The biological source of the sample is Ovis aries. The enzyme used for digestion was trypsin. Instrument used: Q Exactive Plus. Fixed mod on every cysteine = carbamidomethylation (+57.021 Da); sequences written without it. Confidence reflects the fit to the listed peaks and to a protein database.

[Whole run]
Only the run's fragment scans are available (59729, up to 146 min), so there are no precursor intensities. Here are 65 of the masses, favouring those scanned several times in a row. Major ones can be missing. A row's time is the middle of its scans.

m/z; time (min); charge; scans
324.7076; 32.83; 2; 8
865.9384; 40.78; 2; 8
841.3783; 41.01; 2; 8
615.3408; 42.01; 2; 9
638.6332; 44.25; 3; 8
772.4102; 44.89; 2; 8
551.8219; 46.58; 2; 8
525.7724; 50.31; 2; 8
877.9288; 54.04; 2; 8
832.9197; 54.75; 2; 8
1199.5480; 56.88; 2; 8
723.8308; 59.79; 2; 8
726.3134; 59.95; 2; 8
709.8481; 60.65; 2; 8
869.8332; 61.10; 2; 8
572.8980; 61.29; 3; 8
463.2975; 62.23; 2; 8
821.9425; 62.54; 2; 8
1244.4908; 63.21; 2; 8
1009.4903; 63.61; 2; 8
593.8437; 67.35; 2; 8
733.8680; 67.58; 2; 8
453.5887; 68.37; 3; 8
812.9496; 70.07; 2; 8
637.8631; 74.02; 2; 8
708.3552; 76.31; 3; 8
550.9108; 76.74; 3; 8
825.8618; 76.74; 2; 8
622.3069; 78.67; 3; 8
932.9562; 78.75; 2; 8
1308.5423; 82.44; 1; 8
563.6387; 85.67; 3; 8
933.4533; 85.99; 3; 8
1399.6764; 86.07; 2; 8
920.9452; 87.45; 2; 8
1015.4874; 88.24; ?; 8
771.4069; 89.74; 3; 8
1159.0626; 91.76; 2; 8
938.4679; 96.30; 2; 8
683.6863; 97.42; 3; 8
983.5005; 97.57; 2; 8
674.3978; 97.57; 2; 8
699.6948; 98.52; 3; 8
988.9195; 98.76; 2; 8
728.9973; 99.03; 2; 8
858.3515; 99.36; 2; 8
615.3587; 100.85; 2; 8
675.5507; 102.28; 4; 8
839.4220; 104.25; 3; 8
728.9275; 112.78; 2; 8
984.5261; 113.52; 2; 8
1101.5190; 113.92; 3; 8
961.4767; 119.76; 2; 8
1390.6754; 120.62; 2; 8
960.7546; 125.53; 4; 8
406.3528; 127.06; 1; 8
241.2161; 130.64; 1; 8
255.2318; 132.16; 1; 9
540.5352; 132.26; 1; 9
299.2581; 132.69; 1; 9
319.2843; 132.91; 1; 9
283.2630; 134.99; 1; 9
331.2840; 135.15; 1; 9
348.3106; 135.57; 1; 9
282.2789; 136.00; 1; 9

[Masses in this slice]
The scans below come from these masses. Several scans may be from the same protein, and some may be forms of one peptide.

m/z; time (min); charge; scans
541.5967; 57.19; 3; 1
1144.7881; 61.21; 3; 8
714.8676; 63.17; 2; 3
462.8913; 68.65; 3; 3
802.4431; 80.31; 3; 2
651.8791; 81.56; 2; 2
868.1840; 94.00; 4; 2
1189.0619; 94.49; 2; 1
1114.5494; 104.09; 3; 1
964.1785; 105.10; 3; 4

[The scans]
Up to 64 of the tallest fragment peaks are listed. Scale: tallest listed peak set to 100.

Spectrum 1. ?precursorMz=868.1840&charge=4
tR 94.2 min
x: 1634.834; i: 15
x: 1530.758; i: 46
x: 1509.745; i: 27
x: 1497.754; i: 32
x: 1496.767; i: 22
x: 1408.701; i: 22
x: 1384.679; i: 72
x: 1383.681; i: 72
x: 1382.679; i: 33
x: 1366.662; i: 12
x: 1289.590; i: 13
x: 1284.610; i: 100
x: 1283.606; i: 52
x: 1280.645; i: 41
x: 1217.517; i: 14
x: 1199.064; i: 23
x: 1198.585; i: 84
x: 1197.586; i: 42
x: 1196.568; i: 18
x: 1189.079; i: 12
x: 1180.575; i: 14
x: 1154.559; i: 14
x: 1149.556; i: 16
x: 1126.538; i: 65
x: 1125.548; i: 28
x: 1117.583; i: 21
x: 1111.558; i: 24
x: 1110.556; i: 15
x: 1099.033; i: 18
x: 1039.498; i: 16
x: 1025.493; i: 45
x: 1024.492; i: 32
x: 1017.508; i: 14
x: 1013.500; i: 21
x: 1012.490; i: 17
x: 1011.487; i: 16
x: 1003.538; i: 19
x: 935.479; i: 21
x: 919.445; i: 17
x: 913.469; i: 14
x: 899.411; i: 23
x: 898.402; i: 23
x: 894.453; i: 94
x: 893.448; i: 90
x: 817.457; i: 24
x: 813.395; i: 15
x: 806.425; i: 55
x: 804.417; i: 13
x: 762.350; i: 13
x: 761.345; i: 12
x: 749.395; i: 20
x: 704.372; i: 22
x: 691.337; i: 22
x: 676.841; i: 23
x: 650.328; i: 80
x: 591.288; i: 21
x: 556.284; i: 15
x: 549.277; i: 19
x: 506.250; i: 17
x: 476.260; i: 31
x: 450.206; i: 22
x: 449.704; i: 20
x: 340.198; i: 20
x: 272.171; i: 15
Possible sequences: {"KDDFDNAYFTLLGVPNKPLQCLDITETGQR selected as M+1": "uncertain"}
Protein: Testis, prostate and placenta-expressed protein (JEQ12_005021, A0A836CVI7), if the peptide is right
Labelled peaks:
y13+	1530.758
y6+	691.337
y16++	935.479
y8+	919.445
b10+	1217.517
y7+	804.417

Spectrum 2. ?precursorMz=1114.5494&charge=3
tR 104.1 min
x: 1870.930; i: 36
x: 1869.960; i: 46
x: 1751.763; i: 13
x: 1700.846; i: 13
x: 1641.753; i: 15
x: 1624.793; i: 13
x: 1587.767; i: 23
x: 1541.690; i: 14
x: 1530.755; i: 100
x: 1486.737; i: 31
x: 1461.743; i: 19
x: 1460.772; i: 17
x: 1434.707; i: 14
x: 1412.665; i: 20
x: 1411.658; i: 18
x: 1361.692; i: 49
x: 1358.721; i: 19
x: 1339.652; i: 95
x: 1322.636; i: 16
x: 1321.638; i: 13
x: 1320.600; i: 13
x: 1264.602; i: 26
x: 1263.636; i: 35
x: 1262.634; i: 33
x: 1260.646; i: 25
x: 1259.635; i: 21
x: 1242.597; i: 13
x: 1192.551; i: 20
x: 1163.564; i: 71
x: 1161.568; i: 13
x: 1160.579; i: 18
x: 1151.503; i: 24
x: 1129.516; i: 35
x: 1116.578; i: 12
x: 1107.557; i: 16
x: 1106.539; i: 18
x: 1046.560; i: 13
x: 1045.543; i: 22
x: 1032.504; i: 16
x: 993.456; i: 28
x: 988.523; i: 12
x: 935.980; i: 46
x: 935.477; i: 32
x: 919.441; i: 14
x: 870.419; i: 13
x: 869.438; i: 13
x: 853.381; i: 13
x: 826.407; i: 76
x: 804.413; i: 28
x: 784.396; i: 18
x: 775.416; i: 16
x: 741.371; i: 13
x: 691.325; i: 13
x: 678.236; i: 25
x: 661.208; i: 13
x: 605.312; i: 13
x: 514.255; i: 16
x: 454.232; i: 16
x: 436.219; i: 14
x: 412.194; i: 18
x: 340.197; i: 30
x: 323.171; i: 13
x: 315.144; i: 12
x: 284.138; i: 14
Possible sequences: {"DDFDNAYFTLLGVPNKPLQCLDITETGQR selected as M+1": "probable"}
Protein: Testis, prostate and placenta-expressed protein (JEQ12_005021, A0A836CVI7)
Labelled peaks:
y13+	1530.755
y16+	1869.960
y16++ 13C	935.980
y16++	935.477
internal PNK	340.197
y7+	804.413
b6+	678.236
y10+	1192.551
y24-H2O++	1358.721
y8+	919.441
y11+	1320.600
b6-NH3+	661.208
y6+	691.325

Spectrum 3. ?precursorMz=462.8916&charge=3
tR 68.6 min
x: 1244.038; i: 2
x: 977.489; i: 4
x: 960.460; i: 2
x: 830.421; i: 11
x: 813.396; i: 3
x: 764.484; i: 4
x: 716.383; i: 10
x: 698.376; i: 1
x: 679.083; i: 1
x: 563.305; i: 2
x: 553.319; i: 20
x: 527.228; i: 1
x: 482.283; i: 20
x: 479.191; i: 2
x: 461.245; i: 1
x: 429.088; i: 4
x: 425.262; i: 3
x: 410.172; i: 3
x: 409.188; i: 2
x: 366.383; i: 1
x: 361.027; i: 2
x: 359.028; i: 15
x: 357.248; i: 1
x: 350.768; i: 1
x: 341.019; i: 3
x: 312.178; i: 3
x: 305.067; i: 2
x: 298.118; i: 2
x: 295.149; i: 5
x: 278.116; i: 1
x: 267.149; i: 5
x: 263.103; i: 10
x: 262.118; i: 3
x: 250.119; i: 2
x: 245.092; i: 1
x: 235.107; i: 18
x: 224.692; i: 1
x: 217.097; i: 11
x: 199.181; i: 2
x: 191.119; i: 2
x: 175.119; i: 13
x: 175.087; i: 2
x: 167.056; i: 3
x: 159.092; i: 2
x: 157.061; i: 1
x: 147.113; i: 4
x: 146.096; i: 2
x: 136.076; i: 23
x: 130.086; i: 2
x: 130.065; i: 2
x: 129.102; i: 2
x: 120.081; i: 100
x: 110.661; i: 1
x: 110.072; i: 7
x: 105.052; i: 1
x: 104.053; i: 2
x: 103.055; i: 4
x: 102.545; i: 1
Possible sequences: {"FDFFNYAGLHR": "secure"}
Protein: Uncharacterized protein (GUSB, A0AC11DSV7)
Labelled peaks:
immonium F	120.081
immonium Y	136.076
y4+	482.283
y5+	553.319
a2+	235.107
y1+	175.119
y7+	830.421
y6+	716.383
b2+	263.103
immonium H	110.072
y2-NH3+	295.149
y8+	977.489
internal FN	262.118
y7-NH3+	813.396
y2+	312.178
y3+	425.262
b3+	410.172
internal NY-CO	250.119
internal FFN	409.188
y8-NH3+	960.460
b2-H2O+	245.092
internal NY	278.116

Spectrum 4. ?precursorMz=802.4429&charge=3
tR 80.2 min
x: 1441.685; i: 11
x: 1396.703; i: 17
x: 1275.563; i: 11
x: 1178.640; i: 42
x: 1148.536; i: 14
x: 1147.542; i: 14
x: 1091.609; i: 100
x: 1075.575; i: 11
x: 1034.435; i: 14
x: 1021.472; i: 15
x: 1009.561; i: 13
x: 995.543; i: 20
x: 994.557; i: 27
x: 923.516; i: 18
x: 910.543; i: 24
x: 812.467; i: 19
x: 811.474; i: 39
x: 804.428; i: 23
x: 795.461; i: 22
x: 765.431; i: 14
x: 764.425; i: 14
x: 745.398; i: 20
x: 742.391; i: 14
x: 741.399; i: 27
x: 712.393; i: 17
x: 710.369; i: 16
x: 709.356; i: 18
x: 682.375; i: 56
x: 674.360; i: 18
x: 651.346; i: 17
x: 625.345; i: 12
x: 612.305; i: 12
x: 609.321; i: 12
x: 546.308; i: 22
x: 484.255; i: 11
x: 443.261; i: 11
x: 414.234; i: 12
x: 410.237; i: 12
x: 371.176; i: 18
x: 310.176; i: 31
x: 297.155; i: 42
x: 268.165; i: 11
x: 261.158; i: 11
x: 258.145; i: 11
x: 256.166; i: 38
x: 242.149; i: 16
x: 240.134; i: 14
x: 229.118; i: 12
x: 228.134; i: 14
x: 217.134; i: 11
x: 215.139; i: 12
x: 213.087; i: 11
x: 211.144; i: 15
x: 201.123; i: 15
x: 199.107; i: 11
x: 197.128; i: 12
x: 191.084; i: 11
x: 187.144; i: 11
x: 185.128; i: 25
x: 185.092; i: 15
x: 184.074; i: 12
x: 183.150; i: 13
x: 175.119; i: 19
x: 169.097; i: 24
Possible sequences: {"IAALQSAGVVVSMSPAQLGTTIYK": "secure"}
Protein: Succinate--CoA ligase [ADP/GDP-forming] subunit alpha, mitochondrial (SUCLG1, A0A836ABZ6)
Labelled peaks:
y10+	1091.609
y6+	682.375
internal PAQ	297.155
y11+	1178.640
b9+	811.474
b3+	256.166
y2+	310.176
y9+	994.557
b2+	185.128
internal PA	169.097
b10+	910.543
y7+	795.461
y10++	546.308
y8+	923.516
b8+	712.393
y13+	1396.703
internal LQ	242.149
internal SP	185.092
internal AGV	228.134
internal TI-H2O	197.128
internal TI	215.139
internal PAQL	410.237
internal TI-CO	187.144
y21++	1075.575
Probably co-isolated: KEPLCLPTQPSLSQWHNCWVAGWGQVK, 4+, precursor 802.40. Ions: b2+ 258.145, y6+ 674.360, b6+ 741.399, y7+ 745.398, y12+ 1441.685

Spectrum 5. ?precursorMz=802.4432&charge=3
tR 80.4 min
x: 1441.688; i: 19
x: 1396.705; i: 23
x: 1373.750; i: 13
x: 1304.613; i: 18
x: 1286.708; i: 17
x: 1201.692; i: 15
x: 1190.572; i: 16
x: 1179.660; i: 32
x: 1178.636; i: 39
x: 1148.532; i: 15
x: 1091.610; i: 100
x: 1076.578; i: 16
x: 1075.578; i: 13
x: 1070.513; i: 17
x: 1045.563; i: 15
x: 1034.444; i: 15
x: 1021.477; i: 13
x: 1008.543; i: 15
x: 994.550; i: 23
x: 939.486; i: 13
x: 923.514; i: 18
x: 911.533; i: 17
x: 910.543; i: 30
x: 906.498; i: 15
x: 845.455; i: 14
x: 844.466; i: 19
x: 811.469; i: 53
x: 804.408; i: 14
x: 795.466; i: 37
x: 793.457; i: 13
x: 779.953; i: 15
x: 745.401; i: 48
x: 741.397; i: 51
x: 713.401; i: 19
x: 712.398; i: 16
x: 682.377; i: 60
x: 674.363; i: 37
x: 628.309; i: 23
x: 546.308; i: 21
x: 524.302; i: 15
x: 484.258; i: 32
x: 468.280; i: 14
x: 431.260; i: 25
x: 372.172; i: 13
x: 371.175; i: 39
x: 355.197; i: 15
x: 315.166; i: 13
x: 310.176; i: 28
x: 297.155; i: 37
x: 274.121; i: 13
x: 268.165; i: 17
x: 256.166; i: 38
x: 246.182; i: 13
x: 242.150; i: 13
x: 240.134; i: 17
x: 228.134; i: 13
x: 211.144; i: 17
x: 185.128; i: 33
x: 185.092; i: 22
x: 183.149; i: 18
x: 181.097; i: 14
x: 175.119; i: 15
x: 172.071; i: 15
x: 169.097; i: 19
Same precursor as scan 4 and at about the same time. Recurring here: that scan's y7+, y8+, y9+, y10+, y10++, y11+, y13+ and y21++.
Possible sequences: {"IAALQSAGVVVSMSPAQLGTTIYK": "secure"}
Protein: Succinate--CoA ligase [ADP/GDP-forming] subunit alpha, mitochondrial (SUCLG1, A0A836ABZ6)
Labelled peaks:
y10+	1091.610
y6+	682.377
b9+	811.469
y11+	1178.636
b3+	256.166
internal PAQ	297.155
y7+	795.466
b2+	185.128
b10+	910.543
y2+	310.176
y9+	994.550
y13+	1396.705
y10++	546.308
y8+	923.514
b8+	712.398
y4+	524.302
y8-NH3+	906.498
b9-H2O+	793.457
internal AGV	228.134
internal SAGV	315.166
y21++	1075.578
Probably co-isolated: KEPLCLPTQPSLSQWHNCWVAGWGQVK, 4+, precursor 802.40. Ions: y2+ 246.182, b3+ 355.197, y4+ 431.260, b4+ 468.280, b5+ 628.309, y6+ 674.363, b6+ 741.397, y7+ 745.401, y8+ 844.466, y10+ 1190.572, y11+ 1304.613

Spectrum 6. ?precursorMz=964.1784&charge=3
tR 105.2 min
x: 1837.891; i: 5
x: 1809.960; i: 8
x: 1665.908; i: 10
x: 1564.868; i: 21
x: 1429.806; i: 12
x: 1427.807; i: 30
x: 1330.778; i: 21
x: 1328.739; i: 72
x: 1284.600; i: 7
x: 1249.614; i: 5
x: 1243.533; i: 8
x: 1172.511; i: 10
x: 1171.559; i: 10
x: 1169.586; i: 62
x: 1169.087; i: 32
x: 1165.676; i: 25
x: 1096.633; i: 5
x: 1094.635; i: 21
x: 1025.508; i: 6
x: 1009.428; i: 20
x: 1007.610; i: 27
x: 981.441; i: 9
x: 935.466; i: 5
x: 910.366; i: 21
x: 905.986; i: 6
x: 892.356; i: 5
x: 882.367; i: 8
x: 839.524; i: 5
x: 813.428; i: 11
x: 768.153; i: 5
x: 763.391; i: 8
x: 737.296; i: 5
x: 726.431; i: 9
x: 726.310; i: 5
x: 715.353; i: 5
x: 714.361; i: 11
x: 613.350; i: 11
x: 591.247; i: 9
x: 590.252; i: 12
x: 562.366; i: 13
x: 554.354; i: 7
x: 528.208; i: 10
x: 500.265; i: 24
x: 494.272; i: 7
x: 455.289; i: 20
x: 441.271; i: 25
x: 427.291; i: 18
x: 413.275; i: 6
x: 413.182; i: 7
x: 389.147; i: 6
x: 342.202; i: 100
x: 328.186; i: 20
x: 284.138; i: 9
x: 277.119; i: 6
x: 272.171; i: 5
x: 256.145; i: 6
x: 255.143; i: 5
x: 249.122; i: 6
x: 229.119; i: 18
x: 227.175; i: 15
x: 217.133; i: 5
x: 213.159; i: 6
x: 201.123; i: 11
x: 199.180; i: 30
Possible sequences: {"IIDLVPWEDGSTHVYASPAILLPMPR": "secure"}
Protein: Testis, prostate and placenta-expressed protein (JEQ12_005021, A0A836CVI7)
Labelled peaks:
b3+	342.202
y12+	1328.739
y21++ 13C	1169.586
y21++	1169.087
a2+	199.180
y13+	1427.807
y9+	1007.610
internal IDLV	441.271
y11+	1165.676
y4+	500.265
y14+	1564.868
y10+	1094.635
internal DLV	328.186
b4+	455.289
a4+	427.291
internal ID	229.119
b2+	227.175
internal ID-CO	201.123
y5+	613.350
y15+	1665.908
internal PWED	528.208
internal PW	284.138
y6+	726.431
y17+	1809.960
internal PWE	413.182
b5+	554.354
internal PW-CO	256.145
internal LV	213.159
y2-NH3+	255.143
y2+	272.171
y7+	839.524

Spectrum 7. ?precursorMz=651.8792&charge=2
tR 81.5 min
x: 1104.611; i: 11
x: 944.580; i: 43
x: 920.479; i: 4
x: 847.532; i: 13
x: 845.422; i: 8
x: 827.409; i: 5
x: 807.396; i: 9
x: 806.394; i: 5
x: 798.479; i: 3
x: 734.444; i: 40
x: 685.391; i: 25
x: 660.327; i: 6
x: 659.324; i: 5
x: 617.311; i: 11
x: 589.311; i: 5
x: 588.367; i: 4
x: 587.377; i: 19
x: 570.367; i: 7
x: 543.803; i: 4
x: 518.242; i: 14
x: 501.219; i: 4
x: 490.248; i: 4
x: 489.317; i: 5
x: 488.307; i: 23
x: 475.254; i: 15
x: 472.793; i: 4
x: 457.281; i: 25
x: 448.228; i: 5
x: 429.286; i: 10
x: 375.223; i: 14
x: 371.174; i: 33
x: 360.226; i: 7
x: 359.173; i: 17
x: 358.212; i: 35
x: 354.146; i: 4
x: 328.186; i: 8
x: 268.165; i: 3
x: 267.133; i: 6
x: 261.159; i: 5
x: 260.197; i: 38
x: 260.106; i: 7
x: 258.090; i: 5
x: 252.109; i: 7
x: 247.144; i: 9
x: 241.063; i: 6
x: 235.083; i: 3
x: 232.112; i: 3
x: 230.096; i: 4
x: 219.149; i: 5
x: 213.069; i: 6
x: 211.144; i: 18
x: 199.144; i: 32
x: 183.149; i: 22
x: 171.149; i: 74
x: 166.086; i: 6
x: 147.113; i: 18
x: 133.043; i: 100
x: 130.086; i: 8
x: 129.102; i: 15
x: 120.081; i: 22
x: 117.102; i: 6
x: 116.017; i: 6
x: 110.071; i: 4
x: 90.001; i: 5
Possible sequences: unassigned

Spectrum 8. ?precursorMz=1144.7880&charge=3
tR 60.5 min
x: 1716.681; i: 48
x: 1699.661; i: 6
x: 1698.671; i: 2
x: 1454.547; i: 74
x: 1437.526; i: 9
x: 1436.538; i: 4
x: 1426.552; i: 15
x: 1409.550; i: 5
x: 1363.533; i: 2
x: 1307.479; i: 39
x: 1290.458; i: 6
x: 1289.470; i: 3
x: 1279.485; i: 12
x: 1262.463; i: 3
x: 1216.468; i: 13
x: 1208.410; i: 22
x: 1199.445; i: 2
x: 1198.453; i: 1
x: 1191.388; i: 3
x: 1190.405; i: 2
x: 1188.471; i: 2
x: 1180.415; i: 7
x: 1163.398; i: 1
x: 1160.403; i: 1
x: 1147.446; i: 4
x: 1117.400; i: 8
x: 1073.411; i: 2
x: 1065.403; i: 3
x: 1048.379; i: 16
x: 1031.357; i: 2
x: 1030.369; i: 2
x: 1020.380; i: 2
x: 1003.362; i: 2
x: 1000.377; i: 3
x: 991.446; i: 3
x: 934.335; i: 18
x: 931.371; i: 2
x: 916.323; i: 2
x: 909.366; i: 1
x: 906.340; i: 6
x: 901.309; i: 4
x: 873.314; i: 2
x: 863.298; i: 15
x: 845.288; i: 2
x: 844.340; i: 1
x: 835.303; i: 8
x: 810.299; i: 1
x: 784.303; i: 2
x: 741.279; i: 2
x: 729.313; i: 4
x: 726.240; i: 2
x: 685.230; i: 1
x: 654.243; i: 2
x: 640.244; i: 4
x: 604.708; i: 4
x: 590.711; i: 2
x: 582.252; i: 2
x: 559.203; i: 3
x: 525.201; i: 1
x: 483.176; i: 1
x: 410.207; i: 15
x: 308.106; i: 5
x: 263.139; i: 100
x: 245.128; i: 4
Possible sequences: unidentified

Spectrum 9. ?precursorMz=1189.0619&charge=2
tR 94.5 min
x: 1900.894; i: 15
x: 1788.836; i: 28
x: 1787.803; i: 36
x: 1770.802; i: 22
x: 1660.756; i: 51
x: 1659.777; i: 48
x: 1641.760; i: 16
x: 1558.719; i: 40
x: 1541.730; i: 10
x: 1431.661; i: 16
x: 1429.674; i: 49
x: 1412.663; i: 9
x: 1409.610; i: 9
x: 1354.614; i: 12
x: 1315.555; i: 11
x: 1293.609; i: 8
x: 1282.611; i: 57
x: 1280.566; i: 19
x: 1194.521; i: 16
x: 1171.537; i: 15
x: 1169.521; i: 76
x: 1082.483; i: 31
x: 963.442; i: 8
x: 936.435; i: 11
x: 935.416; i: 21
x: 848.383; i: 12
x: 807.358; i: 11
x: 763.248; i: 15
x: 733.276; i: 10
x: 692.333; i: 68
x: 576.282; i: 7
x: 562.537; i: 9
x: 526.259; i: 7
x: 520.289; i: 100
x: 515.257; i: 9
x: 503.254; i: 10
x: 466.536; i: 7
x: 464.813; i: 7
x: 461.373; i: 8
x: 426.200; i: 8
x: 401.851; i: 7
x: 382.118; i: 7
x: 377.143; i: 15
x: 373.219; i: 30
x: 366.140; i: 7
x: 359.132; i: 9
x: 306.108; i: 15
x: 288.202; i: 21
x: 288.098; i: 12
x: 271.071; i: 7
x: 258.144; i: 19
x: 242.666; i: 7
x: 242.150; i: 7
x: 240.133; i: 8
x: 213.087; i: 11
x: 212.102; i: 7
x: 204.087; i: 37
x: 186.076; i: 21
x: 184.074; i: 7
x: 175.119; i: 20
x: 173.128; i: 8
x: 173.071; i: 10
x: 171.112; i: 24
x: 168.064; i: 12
Possible sequences: not identified

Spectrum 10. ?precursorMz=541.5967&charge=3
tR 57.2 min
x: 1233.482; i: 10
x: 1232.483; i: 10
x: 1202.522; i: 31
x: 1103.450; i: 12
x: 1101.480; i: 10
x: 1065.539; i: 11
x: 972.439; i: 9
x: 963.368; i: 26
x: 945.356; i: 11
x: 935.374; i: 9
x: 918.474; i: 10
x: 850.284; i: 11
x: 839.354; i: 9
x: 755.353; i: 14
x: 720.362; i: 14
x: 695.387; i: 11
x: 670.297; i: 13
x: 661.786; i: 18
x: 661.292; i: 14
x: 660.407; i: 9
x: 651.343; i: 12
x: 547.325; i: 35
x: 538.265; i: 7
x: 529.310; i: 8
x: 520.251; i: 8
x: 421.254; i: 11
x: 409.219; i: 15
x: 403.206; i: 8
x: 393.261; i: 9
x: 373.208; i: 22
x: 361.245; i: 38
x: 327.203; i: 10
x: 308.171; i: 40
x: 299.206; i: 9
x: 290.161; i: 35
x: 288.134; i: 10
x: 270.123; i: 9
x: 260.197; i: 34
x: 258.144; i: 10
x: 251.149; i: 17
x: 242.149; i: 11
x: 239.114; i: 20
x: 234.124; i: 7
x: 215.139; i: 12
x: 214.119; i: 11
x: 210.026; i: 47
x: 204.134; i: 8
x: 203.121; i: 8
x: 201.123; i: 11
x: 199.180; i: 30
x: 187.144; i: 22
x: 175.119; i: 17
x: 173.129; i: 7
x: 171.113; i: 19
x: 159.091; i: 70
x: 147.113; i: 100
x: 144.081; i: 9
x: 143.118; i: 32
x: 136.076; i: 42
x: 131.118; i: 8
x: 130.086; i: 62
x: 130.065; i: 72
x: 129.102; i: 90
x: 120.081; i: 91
Possible sequences: no reliable match

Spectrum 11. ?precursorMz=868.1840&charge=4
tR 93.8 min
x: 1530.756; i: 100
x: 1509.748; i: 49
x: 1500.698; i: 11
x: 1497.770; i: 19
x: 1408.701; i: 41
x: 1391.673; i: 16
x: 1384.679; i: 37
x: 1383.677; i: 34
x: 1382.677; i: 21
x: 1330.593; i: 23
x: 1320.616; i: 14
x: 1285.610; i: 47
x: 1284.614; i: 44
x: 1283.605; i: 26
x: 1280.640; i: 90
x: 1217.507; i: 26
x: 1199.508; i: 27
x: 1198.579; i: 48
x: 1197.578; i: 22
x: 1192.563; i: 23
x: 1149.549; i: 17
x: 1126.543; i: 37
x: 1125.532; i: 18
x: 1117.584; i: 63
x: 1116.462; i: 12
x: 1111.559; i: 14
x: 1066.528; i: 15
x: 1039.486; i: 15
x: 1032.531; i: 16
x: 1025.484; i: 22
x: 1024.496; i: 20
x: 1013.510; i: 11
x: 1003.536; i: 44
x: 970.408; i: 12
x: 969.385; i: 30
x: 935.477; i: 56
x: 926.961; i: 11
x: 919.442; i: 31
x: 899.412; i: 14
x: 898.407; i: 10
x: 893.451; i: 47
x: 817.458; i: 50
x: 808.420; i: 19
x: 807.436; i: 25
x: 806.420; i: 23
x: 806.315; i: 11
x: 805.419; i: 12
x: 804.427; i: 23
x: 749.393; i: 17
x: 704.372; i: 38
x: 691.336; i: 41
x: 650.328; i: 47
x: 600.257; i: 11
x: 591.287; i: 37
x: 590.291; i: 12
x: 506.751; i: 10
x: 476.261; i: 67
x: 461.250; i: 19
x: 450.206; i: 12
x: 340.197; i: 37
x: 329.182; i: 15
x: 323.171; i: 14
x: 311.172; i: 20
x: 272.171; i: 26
Possible sequences: {"KDDFDNAYFTLLGVPNKPLQCLDITETGQR selected as M+1": "secure"}
Protein: Testis, prostate and placenta-expressed protein (JEQ12_005021, A0A836CVI7)
Labelled peaks:
y13+	1530.756
y16++	935.477
y6+	691.336
internal PNK	340.197
y8+	919.442
b8+	969.385
b10-H2O+	1199.508
b10+	1217.507
y7+	804.427
y10+	1192.563
b11+	1330.593
internal VPN	311.172
y4+	461.250
y9+	1032.531
b19-NH3++	1066.528
y11+	1320.616
b9+	1116.462
y5+	590.291
y18++	1013.510
b10-H2O++	600.257
y16-NH3++	926.961
b13+	1500.698

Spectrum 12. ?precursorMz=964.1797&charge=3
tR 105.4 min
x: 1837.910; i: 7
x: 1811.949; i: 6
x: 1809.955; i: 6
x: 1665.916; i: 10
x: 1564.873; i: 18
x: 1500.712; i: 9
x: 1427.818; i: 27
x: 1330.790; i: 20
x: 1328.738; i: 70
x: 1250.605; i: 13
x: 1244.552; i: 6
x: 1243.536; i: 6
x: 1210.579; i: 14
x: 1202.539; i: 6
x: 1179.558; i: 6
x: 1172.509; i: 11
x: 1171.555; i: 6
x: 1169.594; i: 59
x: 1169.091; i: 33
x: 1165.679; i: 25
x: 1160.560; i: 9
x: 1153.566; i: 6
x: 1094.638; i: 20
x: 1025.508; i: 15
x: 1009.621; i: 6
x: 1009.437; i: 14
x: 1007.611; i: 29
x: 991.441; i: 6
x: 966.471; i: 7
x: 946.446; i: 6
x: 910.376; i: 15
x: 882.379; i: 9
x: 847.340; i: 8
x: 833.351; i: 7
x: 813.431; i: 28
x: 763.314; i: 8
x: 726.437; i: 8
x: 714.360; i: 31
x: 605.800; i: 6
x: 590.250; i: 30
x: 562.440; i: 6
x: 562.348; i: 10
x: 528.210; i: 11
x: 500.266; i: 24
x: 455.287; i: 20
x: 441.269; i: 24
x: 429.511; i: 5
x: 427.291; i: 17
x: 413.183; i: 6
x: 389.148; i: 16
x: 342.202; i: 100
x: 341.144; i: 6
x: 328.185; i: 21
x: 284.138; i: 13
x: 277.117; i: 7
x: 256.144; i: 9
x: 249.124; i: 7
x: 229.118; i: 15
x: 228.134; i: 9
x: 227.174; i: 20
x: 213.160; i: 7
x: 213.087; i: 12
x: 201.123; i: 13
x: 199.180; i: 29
The same precursor as scan 6 and at about the same time. Shared peaks include that scan's y10+, y11+, y12+, y13+, y14+, y15+, y17+ and y21++.
Possible sequences: {"IIDLVPWEDGSTHVYASPAILLPMPR": "secure"}
Protein: Testis, prostate and placenta-expressed protein (JEQ12_005021, A0A836CVI7)
Labelled peaks:
b3+	342.202
y12+	1328.738
y21++ 13C	1169.594
y21++	1169.091
y9+	1007.611
a2+	199.180
y13+	1427.818
y11+	1165.679
internal IDLV	441.269
y4+	500.266
internal DLV	328.185
b2+	227.174
y10+	1094.638
b4+	455.287
y14+	1564.873
a4+	427.291
internal ID	229.118
internal ID-CO	201.123
internal PW	284.138
internal PWED	528.210
y15+	1665.916
internal PW-CO	256.144
y6+	726.437
internal LV	213.160
y17+	1809.955
internal PWE	413.183

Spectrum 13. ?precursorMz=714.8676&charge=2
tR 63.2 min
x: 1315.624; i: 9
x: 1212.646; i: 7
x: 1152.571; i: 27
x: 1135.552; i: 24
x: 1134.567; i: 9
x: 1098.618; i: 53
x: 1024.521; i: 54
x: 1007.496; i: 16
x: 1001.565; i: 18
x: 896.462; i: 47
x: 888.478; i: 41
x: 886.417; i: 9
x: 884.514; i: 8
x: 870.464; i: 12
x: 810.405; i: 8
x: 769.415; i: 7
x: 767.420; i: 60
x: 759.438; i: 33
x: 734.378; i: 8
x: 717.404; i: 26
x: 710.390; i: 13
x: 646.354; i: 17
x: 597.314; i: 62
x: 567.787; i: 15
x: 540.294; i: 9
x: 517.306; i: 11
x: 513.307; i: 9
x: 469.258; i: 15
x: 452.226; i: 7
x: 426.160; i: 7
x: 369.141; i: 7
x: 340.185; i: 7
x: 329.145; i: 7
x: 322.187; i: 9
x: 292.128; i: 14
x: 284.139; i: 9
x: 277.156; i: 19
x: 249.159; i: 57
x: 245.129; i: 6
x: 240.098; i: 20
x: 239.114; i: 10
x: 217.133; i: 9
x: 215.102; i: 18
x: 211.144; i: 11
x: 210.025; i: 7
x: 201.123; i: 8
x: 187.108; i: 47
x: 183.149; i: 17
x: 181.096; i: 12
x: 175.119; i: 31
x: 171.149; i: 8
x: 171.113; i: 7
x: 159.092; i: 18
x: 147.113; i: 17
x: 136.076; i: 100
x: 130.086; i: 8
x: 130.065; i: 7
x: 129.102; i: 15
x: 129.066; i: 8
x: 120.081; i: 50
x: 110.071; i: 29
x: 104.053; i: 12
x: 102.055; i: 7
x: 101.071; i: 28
Possible sequences: {"IYQQEGIGAFFR": "secure"}
Protein: Solute carrier family 25 member 31 (SLC25A31, A0AC11C6Y4)
Labelled peaks:
immonium Y	136.076
y5+	597.314
y7+	767.420
a2+	249.159
y9+	1024.521
immonium F	120.081
y8+	896.462
y1+	175.119
immonium Q	101.071
y10+	1152.571
y10-NH3+	1135.552
b2+	277.156
y9-NH3+	1007.496
y10-H2O++	567.787
y3+	469.258
internal YQ	292.128
y6+	710.390
y2+	322.187
y4+	540.294
y10-H2O+	1134.567
internal GA	129.066
immonium E	102.055
internal GI	171.113
y3-NH3+	452.226
Probably co-isolated: DVNPLELEQTIR, 2+, precursor 713.88. Ions: b2+ 215.102, b3+ 329.145, y4+ 517.306, y5+ 646.354, y6+ 759.438, y7+ 888.478, y8+ 1001.565, y9+ 1098.618

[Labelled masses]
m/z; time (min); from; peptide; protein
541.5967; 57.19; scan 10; unlabelled; -
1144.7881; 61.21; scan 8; unlabelled; -
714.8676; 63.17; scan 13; IYQQEGIGAFFR; SLC25A31
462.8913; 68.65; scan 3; FDFFNYAGLHR; GUSB
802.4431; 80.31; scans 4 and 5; IAALQSAGVVVSMSPAQLGTTIYK; SUCLG1
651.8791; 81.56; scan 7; unlabelled; -
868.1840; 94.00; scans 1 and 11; KDDFDNAYFTLLGVPNKPLQCLDITETGQR selected as M+1; Testis, prostate and placenta-expressed protein (A0A836CVI7)
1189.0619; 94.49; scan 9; unlabelled; -
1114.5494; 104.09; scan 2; DDFDNAYFTLLGVPNKPLQCLDITETGQR selected as M+1; Testis, prostate and placenta-expressed protein (A0A836CVI7)
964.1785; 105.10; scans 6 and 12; IIDLVPWEDGSTHVYASPAILLPMPR; Testis, prostate and placenta-expressed protein (A0A836CVI7)

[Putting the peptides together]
- Scans 2, 6, 11 and 12: 3 peptides of Testis, prostate and placenta-expressed protein (JEQ12_005021, A0A836CVI7). These scans cover residues 4-29 and 74-103 of its 216 residues. Scan 1 may belong here too.